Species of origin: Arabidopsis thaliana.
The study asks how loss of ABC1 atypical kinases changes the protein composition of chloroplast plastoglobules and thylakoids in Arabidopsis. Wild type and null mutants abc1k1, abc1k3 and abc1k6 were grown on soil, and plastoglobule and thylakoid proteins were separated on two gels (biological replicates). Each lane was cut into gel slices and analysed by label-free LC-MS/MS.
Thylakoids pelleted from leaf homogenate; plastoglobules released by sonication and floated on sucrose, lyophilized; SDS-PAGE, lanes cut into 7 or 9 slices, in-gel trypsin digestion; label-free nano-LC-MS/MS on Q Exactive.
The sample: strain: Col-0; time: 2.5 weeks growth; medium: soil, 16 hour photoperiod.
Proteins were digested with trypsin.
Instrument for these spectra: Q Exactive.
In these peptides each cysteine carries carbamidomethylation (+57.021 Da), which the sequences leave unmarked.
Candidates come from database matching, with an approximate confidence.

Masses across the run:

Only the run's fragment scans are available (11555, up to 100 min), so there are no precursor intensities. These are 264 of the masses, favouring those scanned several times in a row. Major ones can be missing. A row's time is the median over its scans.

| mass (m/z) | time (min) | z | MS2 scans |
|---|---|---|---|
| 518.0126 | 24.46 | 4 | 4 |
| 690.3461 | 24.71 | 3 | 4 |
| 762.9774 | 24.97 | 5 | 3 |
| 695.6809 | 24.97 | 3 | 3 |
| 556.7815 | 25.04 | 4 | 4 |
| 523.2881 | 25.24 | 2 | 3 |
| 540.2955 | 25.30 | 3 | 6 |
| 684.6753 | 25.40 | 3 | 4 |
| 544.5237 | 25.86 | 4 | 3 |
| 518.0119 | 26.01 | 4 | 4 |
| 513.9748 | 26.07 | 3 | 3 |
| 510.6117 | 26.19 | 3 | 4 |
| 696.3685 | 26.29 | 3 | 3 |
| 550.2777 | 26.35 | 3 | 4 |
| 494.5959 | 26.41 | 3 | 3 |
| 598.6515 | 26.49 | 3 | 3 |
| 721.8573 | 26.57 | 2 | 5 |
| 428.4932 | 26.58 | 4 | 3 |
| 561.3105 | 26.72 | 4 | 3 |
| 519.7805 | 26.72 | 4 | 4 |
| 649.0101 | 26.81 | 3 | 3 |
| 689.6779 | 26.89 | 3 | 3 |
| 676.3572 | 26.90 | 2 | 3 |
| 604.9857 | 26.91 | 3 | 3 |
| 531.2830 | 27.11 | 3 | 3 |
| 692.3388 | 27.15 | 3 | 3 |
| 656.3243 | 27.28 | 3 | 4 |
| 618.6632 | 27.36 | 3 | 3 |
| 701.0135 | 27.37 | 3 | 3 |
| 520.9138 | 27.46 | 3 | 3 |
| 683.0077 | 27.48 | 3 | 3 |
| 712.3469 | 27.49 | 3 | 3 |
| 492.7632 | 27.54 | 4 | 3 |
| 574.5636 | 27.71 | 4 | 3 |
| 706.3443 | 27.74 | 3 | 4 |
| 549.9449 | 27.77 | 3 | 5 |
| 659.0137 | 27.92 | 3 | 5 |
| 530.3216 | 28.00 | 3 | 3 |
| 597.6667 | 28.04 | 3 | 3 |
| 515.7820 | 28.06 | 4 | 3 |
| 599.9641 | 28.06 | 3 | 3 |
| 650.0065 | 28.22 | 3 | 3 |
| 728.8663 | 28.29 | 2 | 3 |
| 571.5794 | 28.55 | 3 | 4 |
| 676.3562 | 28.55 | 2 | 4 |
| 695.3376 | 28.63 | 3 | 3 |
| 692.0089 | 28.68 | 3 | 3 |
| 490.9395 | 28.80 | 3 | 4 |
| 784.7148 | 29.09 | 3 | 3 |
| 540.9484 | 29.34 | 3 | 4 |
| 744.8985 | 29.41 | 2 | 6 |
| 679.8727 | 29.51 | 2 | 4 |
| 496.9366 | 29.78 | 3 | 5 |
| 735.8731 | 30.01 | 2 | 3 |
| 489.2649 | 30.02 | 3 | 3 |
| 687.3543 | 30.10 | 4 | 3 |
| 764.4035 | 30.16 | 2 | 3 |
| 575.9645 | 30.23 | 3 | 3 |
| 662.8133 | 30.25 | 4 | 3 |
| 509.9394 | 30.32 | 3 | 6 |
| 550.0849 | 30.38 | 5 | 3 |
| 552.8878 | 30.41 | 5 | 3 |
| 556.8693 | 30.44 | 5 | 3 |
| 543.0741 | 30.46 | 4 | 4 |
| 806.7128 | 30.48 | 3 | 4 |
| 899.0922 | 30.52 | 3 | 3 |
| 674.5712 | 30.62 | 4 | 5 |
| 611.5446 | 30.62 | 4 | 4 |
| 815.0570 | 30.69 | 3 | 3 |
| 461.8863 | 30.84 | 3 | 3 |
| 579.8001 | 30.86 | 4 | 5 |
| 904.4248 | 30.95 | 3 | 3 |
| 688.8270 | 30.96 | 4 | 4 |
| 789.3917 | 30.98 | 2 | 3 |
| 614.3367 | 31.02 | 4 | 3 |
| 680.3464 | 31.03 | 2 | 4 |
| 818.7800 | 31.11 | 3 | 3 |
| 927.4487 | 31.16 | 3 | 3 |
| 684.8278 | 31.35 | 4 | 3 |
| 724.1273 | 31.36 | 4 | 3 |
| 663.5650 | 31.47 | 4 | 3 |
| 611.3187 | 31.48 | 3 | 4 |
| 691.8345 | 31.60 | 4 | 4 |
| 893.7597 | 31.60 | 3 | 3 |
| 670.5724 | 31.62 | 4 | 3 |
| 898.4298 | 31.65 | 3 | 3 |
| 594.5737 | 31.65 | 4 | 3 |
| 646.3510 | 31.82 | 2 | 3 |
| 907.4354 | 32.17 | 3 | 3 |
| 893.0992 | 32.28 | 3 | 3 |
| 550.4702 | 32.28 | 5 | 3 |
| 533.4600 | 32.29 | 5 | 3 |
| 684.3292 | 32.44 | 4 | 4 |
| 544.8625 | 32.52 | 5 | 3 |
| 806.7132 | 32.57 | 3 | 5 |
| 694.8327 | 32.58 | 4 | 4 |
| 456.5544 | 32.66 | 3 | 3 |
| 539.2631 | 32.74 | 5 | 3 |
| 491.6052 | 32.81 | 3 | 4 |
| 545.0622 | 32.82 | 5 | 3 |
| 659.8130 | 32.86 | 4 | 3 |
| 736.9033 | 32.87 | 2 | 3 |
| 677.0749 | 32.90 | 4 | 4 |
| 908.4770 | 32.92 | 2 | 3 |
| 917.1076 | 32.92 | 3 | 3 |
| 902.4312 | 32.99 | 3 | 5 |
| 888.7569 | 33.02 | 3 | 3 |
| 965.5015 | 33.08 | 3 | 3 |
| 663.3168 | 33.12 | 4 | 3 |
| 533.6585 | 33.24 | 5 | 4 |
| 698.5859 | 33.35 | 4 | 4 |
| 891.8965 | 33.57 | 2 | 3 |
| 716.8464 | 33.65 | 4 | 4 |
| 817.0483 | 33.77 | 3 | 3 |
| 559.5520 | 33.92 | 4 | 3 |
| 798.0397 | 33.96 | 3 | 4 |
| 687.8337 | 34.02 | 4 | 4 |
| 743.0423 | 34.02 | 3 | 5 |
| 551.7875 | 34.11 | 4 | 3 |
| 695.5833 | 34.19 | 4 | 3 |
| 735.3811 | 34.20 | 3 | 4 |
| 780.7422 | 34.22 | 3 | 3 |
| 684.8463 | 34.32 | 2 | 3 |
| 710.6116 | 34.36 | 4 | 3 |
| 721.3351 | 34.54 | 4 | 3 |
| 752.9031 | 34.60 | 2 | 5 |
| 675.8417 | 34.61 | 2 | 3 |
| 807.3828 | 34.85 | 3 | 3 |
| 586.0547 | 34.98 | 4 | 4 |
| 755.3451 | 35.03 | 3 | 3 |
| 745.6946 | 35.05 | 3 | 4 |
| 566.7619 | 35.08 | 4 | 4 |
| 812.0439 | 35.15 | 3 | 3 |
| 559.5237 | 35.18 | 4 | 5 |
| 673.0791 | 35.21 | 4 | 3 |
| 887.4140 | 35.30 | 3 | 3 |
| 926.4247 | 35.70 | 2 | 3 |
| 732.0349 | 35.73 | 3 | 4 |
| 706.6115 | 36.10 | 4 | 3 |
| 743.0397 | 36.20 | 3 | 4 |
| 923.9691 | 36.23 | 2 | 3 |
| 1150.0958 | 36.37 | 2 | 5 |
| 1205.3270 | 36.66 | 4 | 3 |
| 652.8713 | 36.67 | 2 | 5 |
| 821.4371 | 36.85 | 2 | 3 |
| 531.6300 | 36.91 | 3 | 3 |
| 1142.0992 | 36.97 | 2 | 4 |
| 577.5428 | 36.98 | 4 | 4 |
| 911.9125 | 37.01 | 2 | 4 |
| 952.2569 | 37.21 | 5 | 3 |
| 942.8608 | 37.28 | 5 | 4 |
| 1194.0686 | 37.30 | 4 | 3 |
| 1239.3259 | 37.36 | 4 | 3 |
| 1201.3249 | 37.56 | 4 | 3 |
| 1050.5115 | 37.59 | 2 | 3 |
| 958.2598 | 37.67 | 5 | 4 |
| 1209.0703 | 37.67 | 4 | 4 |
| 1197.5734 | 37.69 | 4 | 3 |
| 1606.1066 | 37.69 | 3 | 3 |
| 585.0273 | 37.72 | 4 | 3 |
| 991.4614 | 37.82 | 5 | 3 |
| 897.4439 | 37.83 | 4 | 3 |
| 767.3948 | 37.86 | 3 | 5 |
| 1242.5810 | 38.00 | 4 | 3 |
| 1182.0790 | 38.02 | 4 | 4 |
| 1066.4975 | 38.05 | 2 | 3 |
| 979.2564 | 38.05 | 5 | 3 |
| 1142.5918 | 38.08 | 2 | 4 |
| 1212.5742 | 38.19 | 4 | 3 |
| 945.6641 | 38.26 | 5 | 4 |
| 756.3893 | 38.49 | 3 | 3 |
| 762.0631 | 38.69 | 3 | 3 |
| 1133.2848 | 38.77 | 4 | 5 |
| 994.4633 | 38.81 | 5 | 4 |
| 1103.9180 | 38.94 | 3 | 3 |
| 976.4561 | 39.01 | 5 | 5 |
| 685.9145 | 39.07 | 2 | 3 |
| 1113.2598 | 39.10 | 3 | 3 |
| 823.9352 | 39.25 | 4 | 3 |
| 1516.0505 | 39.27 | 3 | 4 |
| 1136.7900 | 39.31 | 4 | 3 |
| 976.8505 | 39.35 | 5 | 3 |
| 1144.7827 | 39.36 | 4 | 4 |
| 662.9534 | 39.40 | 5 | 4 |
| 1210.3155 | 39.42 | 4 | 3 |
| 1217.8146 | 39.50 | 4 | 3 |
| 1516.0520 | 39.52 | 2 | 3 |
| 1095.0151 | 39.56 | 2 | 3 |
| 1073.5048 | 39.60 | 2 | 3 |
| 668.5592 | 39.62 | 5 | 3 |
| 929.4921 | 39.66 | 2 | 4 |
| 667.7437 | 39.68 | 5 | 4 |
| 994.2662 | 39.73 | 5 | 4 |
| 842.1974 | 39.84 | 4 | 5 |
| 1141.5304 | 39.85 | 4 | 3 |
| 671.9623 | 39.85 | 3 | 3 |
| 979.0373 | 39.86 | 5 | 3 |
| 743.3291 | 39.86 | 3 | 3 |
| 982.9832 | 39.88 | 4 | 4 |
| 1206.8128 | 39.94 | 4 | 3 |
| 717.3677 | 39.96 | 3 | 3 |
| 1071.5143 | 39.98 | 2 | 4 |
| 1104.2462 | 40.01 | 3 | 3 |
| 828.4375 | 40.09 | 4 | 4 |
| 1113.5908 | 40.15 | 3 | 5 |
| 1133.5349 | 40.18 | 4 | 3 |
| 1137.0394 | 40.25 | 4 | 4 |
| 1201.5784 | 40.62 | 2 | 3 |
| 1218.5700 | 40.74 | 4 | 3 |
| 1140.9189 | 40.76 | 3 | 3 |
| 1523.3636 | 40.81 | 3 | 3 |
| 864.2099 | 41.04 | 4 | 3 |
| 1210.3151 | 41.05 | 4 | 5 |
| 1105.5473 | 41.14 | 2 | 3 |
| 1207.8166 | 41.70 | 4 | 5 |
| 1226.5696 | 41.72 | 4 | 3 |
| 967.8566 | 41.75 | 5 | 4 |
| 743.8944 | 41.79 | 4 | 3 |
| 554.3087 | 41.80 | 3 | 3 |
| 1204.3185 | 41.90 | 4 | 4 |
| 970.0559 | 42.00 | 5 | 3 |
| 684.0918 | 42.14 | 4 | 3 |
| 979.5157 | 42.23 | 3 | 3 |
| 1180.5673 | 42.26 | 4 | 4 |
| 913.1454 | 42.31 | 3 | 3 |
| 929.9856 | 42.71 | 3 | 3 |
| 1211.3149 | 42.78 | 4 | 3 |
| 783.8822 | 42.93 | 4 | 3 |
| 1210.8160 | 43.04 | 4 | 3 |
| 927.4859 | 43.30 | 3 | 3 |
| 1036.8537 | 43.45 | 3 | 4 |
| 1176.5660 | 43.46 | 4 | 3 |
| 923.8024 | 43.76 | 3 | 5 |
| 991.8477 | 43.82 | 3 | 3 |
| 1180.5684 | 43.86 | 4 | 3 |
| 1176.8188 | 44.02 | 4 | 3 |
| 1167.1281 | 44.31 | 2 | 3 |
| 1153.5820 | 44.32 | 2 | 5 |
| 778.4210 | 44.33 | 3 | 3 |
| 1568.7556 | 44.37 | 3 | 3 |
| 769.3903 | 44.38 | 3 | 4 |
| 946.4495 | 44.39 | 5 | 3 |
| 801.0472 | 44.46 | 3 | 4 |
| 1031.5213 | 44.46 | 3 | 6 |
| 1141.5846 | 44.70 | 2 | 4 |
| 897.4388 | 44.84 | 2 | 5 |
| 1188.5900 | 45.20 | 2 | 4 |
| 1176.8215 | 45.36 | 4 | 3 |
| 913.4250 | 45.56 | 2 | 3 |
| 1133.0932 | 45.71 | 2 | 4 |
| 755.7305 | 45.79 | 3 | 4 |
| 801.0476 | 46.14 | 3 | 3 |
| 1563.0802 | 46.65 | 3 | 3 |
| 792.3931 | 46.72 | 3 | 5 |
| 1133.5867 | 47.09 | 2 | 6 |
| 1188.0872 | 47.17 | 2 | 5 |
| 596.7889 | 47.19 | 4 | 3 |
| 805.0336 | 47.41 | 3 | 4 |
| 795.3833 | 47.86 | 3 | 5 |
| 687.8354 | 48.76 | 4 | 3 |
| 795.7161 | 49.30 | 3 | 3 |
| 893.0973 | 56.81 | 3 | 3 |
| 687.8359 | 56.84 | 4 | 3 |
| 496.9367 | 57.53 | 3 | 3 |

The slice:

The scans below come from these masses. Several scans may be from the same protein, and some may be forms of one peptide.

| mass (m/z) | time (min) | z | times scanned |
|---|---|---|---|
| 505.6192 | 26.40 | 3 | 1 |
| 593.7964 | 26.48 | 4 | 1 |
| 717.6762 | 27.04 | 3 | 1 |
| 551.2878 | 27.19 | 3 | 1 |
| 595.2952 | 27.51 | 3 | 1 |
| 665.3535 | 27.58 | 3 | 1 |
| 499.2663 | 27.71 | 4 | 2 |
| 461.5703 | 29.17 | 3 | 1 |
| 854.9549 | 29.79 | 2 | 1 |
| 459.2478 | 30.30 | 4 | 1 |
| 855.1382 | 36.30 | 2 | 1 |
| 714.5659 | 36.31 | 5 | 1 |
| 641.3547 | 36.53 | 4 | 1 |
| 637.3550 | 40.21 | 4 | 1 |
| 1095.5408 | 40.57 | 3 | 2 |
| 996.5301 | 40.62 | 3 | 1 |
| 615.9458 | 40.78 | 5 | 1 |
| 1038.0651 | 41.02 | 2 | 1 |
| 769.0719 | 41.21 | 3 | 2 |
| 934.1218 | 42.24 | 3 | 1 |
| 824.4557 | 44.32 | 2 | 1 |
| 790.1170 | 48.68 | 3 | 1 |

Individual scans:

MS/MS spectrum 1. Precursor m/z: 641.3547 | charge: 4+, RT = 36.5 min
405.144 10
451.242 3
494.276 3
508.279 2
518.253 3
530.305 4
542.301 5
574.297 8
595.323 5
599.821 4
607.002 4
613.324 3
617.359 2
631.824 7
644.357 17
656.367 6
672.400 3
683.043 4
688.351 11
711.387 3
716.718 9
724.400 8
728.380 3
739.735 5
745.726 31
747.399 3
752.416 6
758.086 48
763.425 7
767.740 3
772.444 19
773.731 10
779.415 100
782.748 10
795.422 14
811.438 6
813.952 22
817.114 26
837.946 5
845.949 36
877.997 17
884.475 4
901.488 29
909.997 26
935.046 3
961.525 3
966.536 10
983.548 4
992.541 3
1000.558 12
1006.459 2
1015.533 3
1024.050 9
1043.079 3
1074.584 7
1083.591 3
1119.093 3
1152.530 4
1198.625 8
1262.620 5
Best hit: LLTSTDIKTTLLDM[Oxidation]VEKNQINR (high, 99%)
Source protein: Dimethylallyl, adenosine tRNA methylthiotransferase (At1g62780, Q8VY70)
Marked peaks: 451.242 (y7^2), 530.305 (y4), 542.301 (y9-CH4SO^2), 574.297 (y9^2), 607.002 (y15^3), 613.324 (b6-H2O), 644.357 (y5), 683.043 (y17^3), 688.351 (y11^2), 716.718 (y18^3), 745.726 (y19^3), 763.425 (y13-CH4SO^2), 772.444 (y6), 779.415 (y20^3), 795.422 (y13^2), 813.952 (y14-CH4SO^2), 817.114 (y21^3), 845.949 (y14^2), 877.997 (y15-CH4SO^2), 884.475 (y7-NH3), 901.488 (y7), 909.997 (y15^2), 966.536 (y16^2), 1000.558 (y8), 1015.533 (y17-NH3^2), 1024.050 (y17^2), 1074.584 (b10), 1083.591 (y9-CH4SO), 1198.625 (y10-CH4SO), 1262.620 (y10)

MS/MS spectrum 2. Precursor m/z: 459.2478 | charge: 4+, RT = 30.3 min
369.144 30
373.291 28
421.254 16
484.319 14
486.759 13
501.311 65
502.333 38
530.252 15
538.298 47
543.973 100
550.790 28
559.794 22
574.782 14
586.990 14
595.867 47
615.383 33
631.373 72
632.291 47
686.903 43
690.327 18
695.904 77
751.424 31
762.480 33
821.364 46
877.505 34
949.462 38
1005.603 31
Best hit: GEEQEAGKKDFIEILK (fairly high, 90%)
Source protein: Glutathione S-transferase U19 (GSTU19, Q9ZRW8)
Marked peaks: 421.254 (y11^3), 484.319 (y4-H2O), 502.333 (y4), 595.867 (y10^2), 631.373 (y11^2), 686.903 (y12-H2O^2), 695.904 (y12^2), 751.424 (y13-NH3^2), 762.480 (y6), 877.505 (y7), 1005.603 (y8)

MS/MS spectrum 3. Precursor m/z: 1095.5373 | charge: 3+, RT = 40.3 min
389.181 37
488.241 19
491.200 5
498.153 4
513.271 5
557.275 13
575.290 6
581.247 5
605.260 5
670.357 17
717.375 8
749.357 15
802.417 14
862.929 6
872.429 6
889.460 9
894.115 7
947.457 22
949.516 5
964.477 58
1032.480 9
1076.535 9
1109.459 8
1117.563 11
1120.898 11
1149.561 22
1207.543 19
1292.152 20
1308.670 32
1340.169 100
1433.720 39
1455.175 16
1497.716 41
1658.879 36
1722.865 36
Best hit: EFVDNPNGLFSAQAAPKPPPAM[Oxidation]YFITEGMK as its M+1 isotope (low, 40%); or EFVDNPNGLFSAQAAPKPPPAMYFITEGM[Oxidation]K as its M+1 isotope (very low, 10%)
Source protein: Peptidyl-prolyl cis-trans isomerase FKBP18, chloroplastic (FKBP18, Q9LM71), if the peptide is right
Marked peaks, taking the likeliest candidate: 605.260 (b5), 749.357 (y13^2), 1149.561 (y21^2), 1340.169 (y25^2), 1433.720 (y13-CH4SO), 1497.716 (y13), 1722.865 (y15)

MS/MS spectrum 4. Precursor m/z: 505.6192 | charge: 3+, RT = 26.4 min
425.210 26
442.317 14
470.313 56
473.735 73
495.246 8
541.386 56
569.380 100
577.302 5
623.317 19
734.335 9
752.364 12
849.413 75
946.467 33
Best hit: RTVIVPPEAGYGQK (fairly high, 90%)
Source protein: Peptidyl-prolyl cis-trans isomerase FKBP18, chloroplastic (FKBP18, Q9LM71)
Marked peaks: 425.210 (y8^2), 442.317 (a4), 470.313 (b4), 473.735 (y9^2), 541.386 (a5), 569.380 (b5), 623.317 (y6), 752.364 (y7), 849.413 (y8), 946.467 (y9)

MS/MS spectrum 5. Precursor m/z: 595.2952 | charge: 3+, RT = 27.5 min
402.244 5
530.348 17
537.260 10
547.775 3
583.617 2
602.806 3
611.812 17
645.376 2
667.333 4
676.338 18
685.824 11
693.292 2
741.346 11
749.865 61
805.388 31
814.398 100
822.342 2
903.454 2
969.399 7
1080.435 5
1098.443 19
Best hit: GVEFEYREEDLRNK (high, 99%)
Source protein: Glutathione S-transferase U19 (GSTU19, Q9ZRW8)
Marked peaks: 530.348 (y4), 602.806 (y9-H2O^2), 611.812 (y9^2), 645.376 (y5), 667.333 (y10-H2O^2), 676.338 (y10^2), 741.346 (y11-NH3^2), 749.865 (y11^2), 805.388 (y12-H2O^2), 814.398 (y12^2), 903.454 (y7)

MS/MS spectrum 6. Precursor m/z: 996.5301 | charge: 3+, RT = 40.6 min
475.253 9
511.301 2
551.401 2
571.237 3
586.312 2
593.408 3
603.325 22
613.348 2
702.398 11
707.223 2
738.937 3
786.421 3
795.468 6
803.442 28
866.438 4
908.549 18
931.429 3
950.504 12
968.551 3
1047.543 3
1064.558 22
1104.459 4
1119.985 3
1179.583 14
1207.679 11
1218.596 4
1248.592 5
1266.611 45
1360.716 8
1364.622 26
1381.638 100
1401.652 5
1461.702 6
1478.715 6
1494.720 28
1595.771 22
Best hit: GIVPLIKVDEISQTIDSDNFTVQNSVR (fairly high, 90%)
Source protein: Probable plastid-lipid-associated protein 2, chloroplastic (PAP2, O49629)
Marked peaks: 593.408 (b6), 603.325 (y5), 702.398 (y6), 738.937 (b14-NH3^2), 786.421 (y7-NH3), 795.468 (b15-NH3^2), 803.442 (y7), 950.504 (y8), 1047.543 (y9-NH3), 1064.558 (y9), 1179.583 (y10), 1248.592 (y11-H2O), 1266.611 (y11), 1364.622 (y12-NH3), 1381.638 (y12), 1494.720 (y13), 1595.771 (y14)

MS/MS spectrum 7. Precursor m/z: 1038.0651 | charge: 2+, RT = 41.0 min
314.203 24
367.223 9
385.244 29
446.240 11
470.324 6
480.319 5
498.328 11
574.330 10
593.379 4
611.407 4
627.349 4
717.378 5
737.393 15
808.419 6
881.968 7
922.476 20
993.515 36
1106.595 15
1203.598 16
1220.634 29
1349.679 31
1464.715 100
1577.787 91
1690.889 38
Best hit: SLLALLDENIANAYKGNQK (high, 99%)
Source protein: Dimethylallyl, adenosine tRNA methylthiotransferase (At1g62780, Q8VY70)
Marked peaks: 314.203 (b3), 385.244 (b4), 446.240 (y4), 480.319 (b5-H2O), 498.328 (b5), 574.330 (y5), 611.407 (b6), 737.393 (y6), 808.419 (y7), 922.476 (y8), 993.515 (y9), 1106.595 (y10), 1203.598 (y11-NH3), 1220.634 (y11), 1349.679 (y12), 1464.715 (y13), 1577.787 (y14), 1690.889 (y15)

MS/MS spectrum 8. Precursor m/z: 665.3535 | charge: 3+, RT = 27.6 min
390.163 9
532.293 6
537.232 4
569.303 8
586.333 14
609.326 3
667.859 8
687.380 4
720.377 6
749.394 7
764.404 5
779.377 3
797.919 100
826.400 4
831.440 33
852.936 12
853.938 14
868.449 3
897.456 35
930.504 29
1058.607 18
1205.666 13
Best hit: SIAQPYEFKVGSTPGKER (high, 99%)
Source protein: Peptidyl-prolyl cis-trans isomerase FKBP18, chloroplastic (FKBP18, Q9LM71)
Marked peaks: 569.303 (y5-NH3), 586.333 (y5), 667.859 (y12^2), 687.380 (y6), 749.394 (y13^2), 764.404 (PYEFKV internal), 797.919 (y14^2), 831.440 (y8), 852.936 (y15-H2O^2), 897.456 (y16^2), 930.504 (y9), 1058.607 (y10), 1205.666 (y11)

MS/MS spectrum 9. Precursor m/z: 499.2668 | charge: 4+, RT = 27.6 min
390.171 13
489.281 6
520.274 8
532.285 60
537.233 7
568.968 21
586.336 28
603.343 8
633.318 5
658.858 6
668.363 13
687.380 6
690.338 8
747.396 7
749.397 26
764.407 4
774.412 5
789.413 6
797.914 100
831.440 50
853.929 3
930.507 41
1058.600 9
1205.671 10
The same neutral mass as scan 8, at another charge and at about the same time. The peaks in common include that scan's y5, y6, y8, y9, y10, y11, y13^2 and y14^2.
Best hit: SIAQPYEFKVGSTPGKER (high, 99%)
Source protein: Peptidyl-prolyl cis-trans isomerase FKBP18, chloroplastic (FKBP18, Q9LM71)
Marked peaks: 390.171 (PYE internal), 489.281 (y4), 532.285 (y14^3), 586.336 (y5), 603.343 (y11^2), 658.858 (y12-H2O^2), 687.380 (y6), 749.397 (y13^2), 764.407 (PYEFKV internal), 774.412 (y7), 789.413 (y14-NH3^2), 797.914 (y14^2), 831.440 (y8), 930.507 (y9), 1058.600 (y10), 1205.671 (y11)

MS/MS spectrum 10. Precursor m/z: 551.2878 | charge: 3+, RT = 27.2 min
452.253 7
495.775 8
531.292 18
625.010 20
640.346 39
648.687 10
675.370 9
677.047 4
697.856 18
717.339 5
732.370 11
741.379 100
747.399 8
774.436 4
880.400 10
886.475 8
Best hit: AVSDFAASPSTSISRR (fairly high, 90%)
Source protein: Uncharacterized protein At3g52155, chloroplastic (At3g52155, Q94BY1)
Marked peaks: 452.253 (y8^2), 495.775 (y9^2), 531.292 (y10^2), 640.346 (y12^2), 697.856 (y13^2), 732.370 (y14-H2O^2), 741.379 (y14^2), 886.475 (y8-NH3)
Looks chimeric with: SERWSAYVEDGKVK (3+, m/z 551.95): 675.370 (y6), 717.339 (b6), 774.436 (y7), 880.400 (b7)

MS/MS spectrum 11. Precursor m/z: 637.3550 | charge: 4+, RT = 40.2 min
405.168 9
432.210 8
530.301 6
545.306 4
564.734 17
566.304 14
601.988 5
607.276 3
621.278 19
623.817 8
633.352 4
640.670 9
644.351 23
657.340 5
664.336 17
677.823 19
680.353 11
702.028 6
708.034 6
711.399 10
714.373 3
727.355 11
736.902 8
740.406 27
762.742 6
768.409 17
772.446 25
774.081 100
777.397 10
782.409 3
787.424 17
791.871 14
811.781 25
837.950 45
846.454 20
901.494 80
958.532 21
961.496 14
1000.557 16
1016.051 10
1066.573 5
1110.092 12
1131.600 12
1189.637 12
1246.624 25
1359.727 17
Relative to scan 1, the neutral mass is about 16.00 Da lighter. Recurring here: scan 1's y4, y5, y6, y7 and y8. Moved by the same mass, divided by the ion's charge: scan 1's y9^2 to 566.304, y10 to 1246.624, y11^2 to 680.353, y13^2 to 787.424, y14^2 to 837.950.
Best hit: LLTSTDIKTTLLDMVEKNQINR (high, 99%)
Source protein: Dimethylallyl, adenosine tRNA methylthiotransferase (At1g62780, Q8VY70)
Marked peaks: 530.301 (y4), 566.304 (y9^2), 623.817 (y10^2), 644.351 (y5), 680.353 (y11^2), 736.902 (y12^2), 740.406 (y19^3), 772.446 (y6), 774.081 (y20^3), 787.424 (y13^2), 811.781 (y21^3), 837.950 (y14^2), 901.494 (y7), 958.532 (y16^2), 1000.557 (y8), 1016.051 (y17^2), 1066.573 (y18^2), 1110.092 (y19^2), 1131.600 (y9), 1246.624 (y10), 1359.727 (y11)

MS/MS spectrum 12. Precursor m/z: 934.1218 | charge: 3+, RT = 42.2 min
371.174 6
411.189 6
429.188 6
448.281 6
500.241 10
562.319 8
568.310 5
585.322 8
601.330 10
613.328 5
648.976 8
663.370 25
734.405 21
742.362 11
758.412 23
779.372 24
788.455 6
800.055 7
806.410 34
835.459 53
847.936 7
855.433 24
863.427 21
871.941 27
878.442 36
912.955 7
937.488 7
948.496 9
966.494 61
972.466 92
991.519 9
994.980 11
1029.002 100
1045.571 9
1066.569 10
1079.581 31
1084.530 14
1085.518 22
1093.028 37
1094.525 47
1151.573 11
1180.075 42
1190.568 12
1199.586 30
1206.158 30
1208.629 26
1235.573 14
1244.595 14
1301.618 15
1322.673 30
Best hit: ALEEGIEAYDKMQNELMTATNSLTK (high, 99%)
Source protein: Dimethylallyl, adenosine tRNA methylthiotransferase (At1g62780, Q8VY70)
Marked peaks: 448.281 (y4), 500.241 (b5), 562.319 (y5), 613.328 (b6), 663.370 (y6), 734.405 (y7), 742.362 (b7), 835.459 (y8), 855.433 (y15^2), 912.955 (y16^2), 948.496 (y9-H2O), 966.494 (y9), 1079.581 (y10), 1085.518 (y19-H2O^2), 1094.525 (y19^2), 1208.629 (y11), 1235.573 (y22-NH3^2), 1322.673 (y12)

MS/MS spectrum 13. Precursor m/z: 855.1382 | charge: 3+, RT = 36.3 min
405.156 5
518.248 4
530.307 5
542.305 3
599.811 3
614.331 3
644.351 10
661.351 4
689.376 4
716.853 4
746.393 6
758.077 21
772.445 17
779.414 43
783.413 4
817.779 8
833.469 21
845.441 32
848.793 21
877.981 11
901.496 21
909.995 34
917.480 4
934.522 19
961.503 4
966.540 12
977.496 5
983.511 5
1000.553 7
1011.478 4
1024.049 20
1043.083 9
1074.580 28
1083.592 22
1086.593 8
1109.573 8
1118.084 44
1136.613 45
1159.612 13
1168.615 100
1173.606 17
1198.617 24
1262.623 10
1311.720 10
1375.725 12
Best hit: LLTSTDIKTTLLDM[Oxidation]VEKNQINR as its M+1 isotope (high, 99%)
Source protein: Dimethylallyl, adenosine tRNA methylthiotransferase (At1g62780, Q8VY70)
Marked peaks: 530.307 (y4), 644.351 (y5), 772.445 (y6), 779.414 (y20^3), 833.469 (parent-CH4SO^3), 848.793 (parent-H2O^3), 901.496 (y7), 909.995 (y15^2), 966.540 (y16^2), 1000.553 (y8), 1024.049 (y17^2), 1074.580 (y18^2), 1083.592 (y9-CH4SO), 1109.573 (y19-NH3^2), 1118.084 (y19^2), 1136.613 (y20-CH4SO^2), 1159.612 (y20-H2O^2), 1168.615 (y20^2), 1198.617 (y10-CH4SO), 1262.623 (y10)

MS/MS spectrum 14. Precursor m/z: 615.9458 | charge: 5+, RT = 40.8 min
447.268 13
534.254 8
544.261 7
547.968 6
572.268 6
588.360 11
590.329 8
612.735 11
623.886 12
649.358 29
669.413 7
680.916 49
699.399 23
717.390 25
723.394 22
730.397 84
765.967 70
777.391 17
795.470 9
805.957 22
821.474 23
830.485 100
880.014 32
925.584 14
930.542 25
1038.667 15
Best hit: QVFDEEVKQITVEAVNAHLDILRPAIK (fairly high, 90%)
Source protein: NifU-like protein 1, chloroplastic (NIFU1, Q93W77)
Marked peaks: 588.360 (y10^2), 590.329 (y26^5), 623.886 (y11^2), 680.916 (y12^2), 765.967 (y14^2), 821.474 (y15-H2O^2), 830.485 (y15^2), 880.014 (y16^2), 925.584 (y8), 930.542 (y17^2), 1038.667 (y9)

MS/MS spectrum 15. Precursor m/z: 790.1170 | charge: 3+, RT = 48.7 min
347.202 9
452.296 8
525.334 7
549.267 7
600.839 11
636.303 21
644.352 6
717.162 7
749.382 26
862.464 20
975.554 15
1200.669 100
Best hit: VAQILSSLGWLPQLILSSDATR (fairly high, 90%)
Source protein: Uncharacterized protein At3g52155, chloroplastic (At3g52155, Q94BY1)
Marked peaks: 347.202 (y3), 525.334 (b5), 549.267 (y5), 600.839 (y11^2), 636.303 (y6), 749.382 (y7), 862.464 (y8), 975.554 (y9), 1200.669 (y11)

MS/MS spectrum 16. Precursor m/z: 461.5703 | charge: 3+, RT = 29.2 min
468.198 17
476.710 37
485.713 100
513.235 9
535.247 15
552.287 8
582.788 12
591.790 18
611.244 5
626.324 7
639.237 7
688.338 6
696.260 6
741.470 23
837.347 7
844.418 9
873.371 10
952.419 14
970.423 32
Best hit: TVIVPPEAGYGQK, carrying an aluminium ion in place of three protons (+23.958 Da) at an undetermined site (low, 40%)
Source protein: Peptidyl-prolyl cis-trans isomerase FKBP18, chloroplastic (FKBP18, Q9LM71), if the peptide is right
Marked peaks: 476.710 (y9-H2O^2), 485.713 (y9^2), 535.247 (y10^2), 552.287 (y5), 582.788 (y11-H2O^2), 591.790 (y11^2), 639.237 (PPE[Cation:Al]AGY internal), 873.371 (y8), 952.419 (y9-H2O), 970.423 (y9)

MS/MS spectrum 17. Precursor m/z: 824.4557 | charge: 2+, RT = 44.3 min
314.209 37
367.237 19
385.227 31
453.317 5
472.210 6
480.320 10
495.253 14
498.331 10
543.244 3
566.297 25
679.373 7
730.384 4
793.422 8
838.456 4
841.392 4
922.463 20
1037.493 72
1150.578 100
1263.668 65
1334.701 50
Against scan 7, this peptide measures about 427.22 Da lighter. Shared peaks include that scan's b3 and b5. Shifted by that mass: that scan's y8 to 495.253 (y4 here), y9 to 566.297 (y5 here), y10 to 679.373 (y6 here), y11 to 793.422 (y7 here), y12 to 922.463 (y8 here).
Best hit: SLLALLDENIANAYK (high, 99%)
Source protein: Dimethylallyl, adenosine tRNA methylthiotransferase (At1g62780, Q8VY70)
Marked peaks: 314.209 (b3), 367.237 (b4-H2O), 480.320 (b5-H2O), 495.253 (y4), 498.331 (b5), 566.297 (y5), 679.373 (y6), 793.422 (y7), 922.463 (y8), 1037.493 (y9), 1150.578 (y10), 1263.668 (y11), 1334.701 (y12)

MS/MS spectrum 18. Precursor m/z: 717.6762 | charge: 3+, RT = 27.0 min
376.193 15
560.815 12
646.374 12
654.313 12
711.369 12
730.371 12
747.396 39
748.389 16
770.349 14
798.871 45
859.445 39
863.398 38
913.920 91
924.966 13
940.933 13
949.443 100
Best hit: GPVATEGSTAQVHFDCRYR (fairly high, 90%)
Source protein: Peptidyl-prolyl cis-trans isomerase FKBP18, chloroplastic (FKBP18, Q9LM71)
Marked peaks: 654.313 (y4), 770.349 (y12^2), 798.871 (y13^2), 863.398 (y14^2), 913.920 (y15^2), 940.933 (y16-NH3^2), 949.443 (y16^2)

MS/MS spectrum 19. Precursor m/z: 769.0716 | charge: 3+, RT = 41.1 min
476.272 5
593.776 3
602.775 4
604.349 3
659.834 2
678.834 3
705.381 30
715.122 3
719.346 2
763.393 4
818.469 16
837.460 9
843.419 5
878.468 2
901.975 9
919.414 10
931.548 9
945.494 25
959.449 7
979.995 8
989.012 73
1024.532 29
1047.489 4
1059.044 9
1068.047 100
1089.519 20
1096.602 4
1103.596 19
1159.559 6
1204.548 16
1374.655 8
Best hit: GLSASSETRAEIGDLITQLESK (high, 99%)
Source protein: Probable plastid-lipid-associated protein 2, chloroplastic (PAP2, O49629)
Marked peaks: 476.272 (y4), 705.381 (y6), 763.393 (parent-NH3^3), 818.469 (y7), 837.460 (y15^2), 901.975 (y16^2), 931.548 (y8), 945.494 (y17^2), 989.012 (y18^2), 1024.532 (y19^2), 1059.044 (y20-H2O^2), 1068.047 (y20^2), 1089.519 (b11), 1103.596 (y10), 1374.655 (b14)

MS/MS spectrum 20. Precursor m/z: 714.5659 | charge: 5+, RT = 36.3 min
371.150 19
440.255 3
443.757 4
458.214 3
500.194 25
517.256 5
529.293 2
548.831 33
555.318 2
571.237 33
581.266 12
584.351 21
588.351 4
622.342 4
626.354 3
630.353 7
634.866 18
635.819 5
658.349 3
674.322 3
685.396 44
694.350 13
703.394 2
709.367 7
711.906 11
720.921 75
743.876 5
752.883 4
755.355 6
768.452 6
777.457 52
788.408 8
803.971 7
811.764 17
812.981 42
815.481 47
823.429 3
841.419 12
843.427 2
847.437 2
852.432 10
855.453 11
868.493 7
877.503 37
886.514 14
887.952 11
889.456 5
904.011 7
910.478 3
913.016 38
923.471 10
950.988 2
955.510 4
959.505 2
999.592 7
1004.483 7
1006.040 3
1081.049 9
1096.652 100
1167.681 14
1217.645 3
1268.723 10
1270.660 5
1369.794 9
Best hit: KREFVDNPNGLFSAQAAPKPPPAMYFITEGM[Oxidation]K as its M+1 isotope (fairly high, 90%)
Source protein: Peptidyl-prolyl cis-trans isomerase FKBP18, chloroplastic (FKBP18, Q9LM71)
Marked peaks: 581.266 (y5), 630.353 (y6-CH4SO), 694.350 (y6), 709.367 (b12^2), 743.876 (b13-H2O^2), 752.883 (b13^2), 788.408 (b14^2), 811.764 (b23^3), 823.429 (y23^3), 841.419 (y7), 843.427 (b15-H2O^2), 852.432 (b15^2), 855.453 (b24^3), 887.952 (b16^2), 889.456 (b7), 923.471 (b17^2), 1004.483 (y8), 1270.660 (b11)

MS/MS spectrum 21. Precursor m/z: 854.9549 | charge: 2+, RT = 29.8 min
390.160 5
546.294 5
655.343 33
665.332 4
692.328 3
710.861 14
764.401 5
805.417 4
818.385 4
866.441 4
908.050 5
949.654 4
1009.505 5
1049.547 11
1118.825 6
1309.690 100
Best hit: SIAQPYEFKVGSTPGK (low, 60%)
Source protein: Peptidyl-prolyl cis-trans isomerase FKBP18, chloroplastic (FKBP18, Q9LM71), if the peptide is right
Marked peaks: 546.294 (y6), 655.343 (y12^2), 665.332 (PYEFK internal), 710.861 (y13-NH3^2), 764.401 (PYEFKV internal), 1049.547 (y10), 1309.690 (y12)

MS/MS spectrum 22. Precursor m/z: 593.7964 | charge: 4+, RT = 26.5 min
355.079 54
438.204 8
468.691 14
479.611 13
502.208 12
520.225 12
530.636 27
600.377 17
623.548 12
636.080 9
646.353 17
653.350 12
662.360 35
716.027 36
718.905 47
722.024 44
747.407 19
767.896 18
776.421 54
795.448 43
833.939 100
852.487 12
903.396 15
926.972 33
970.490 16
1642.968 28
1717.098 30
Best hit: HAHSSWDDLSLRDHDRPLSK (fairly high, 90%)
Source protein: Uncharacterized protein At3g52155, chloroplastic (At3g52155, Q94BY1)
Marked peaks: 468.691 (b8^2), 479.611 (y12^3), 502.208 (b5-H2O), 520.225 (b5), 600.377 (y5), 653.350 (y11-H2O^2), 662.360 (y11^2), 718.905 (y12^2), 722.024 (y18^3), 767.896 (y13-NH3^2), 776.421 (y13^2), 833.939 (y14^2), 926.972 (y15^2), 970.490 (y16^2)

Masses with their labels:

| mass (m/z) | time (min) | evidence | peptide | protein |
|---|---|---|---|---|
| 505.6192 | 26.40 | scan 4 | RTVIVPPEAGYGQK | FKBP18 |
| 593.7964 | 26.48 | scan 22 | HAHSSWDDLSLRDHDRPLSK | At3g52155 |
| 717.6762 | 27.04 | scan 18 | GPVATEGSTAQVHFDCRYR | FKBP18 |
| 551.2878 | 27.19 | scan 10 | AVSDFAASPSTSISRR | At3g52155 |
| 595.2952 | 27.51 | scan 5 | GVEFEYREEDLRNK | GSTU19 |
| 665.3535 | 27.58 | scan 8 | SIAQPYEFKVGSTPGKER | FKBP18 |
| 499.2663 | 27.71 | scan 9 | SIAQPYEFKVGSTPGKER | FKBP18 |
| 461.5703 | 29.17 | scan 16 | TVIVPPEAGYGQK plus an aluminium ion in place of three protons (+23.958 Da), site not determined (only a guess) | FKBP18, if the peptide is right |
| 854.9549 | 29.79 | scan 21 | SIAQPYEFKVGSTPGK (uncertain) | FKBP18, if the peptide is right |
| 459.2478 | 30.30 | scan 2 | GEEQEAGKKDFIEILK | GSTU19 |
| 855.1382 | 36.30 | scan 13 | LLTSTDIKTTLLDM[Oxidation]VEKNQINR as its M+1 isotope | Dimethylallyl, adenosine tRNA methylthiotransferase (Q8VY70) |
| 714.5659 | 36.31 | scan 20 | KREFVDNPNGLFSAQAAPKPPPAMYFITEGM[Oxidation]K as its M+1 isotope | FKBP18 |
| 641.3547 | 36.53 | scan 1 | LLTSTDIKTTLLDM[Oxidation]VEKNQINR | Dimethylallyl, adenosine tRNA methylthiotransferase (Q8VY70) |
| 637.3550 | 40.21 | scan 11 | LLTSTDIKTTLLDMVEKNQINR | Dimethylallyl, adenosine tRNA methylthiotransferase (Q8VY70) |
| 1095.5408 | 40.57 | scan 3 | EFVDNPNGLFSAQAAPKPPPAM[Oxidation]YFITEGMK as its M+1 isotope (only a guess) | FKBP18, if the peptide is right |
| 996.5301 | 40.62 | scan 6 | GIVPLIKVDEISQTIDSDNFTVQNSVR | PAP2 |
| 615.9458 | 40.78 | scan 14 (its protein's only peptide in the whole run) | QVFDEEVKQITVEAVNAHLDILRPAIK | NIFU1 (rests on one peptide) |
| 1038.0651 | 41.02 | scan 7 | SLLALLDENIANAYKGNQK | Dimethylallyl, adenosine tRNA methylthiotransferase (Q8VY70) |
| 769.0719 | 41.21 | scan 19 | GLSASSETRAEIGDLITQLESK | PAP2 |
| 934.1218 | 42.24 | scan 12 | ALEEGIEAYDKMQNELMTATNSLTK | Dimethylallyl, adenosine tRNA methylthiotransferase (Q8VY70) |
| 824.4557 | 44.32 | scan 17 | SLLALLDENIANAYK | Dimethylallyl, adenosine tRNA methylthiotransferase (Q8VY70) |
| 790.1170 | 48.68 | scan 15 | VAQILSSLGWLPQLILSSDATR | At3g52155 |

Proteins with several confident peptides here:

- Scans 1, 7, 11, 12, 13 and 17: 4 peptides of Dimethylallyl, adenosine tRNA methylthiotransferase (At1g62780, Q8VY70). These scans cover residues 153-218 of its 237 residues.
- Scans 2 and 5: 2 peptides of Glutathione S-transferase U19 (GSTU19, Q9ZRW8). These scans cover residues 27-40 and 118-133 of its 219 residues.
- Scans 4, 8, 9, 18 and 20: 4 peptides of Peptidyl-prolyl cis-trans isomerase FKBP18, chloroplastic (FKBP18, Q9LM71). These scans cover residues 102-120, 138-187 and 192-205 of its 232 residues. Scans 3, 16 and 21 may belong here too.
- Scans 6 and 19: 2 peptides of Probable plastid-lipid-associated protein 2, chloroplastic (PAP2, O49629). These scans cover residues 100-121 and 155-181 of its 310 residues.
- Scans 10, 15 and 22: 3 peptides of Uncharacterized protein At3g52155, chloroplastic (At3g52155, Q94BY1). These scans cover residues 29-44, 50-69 and 78-99 of its 218 residues.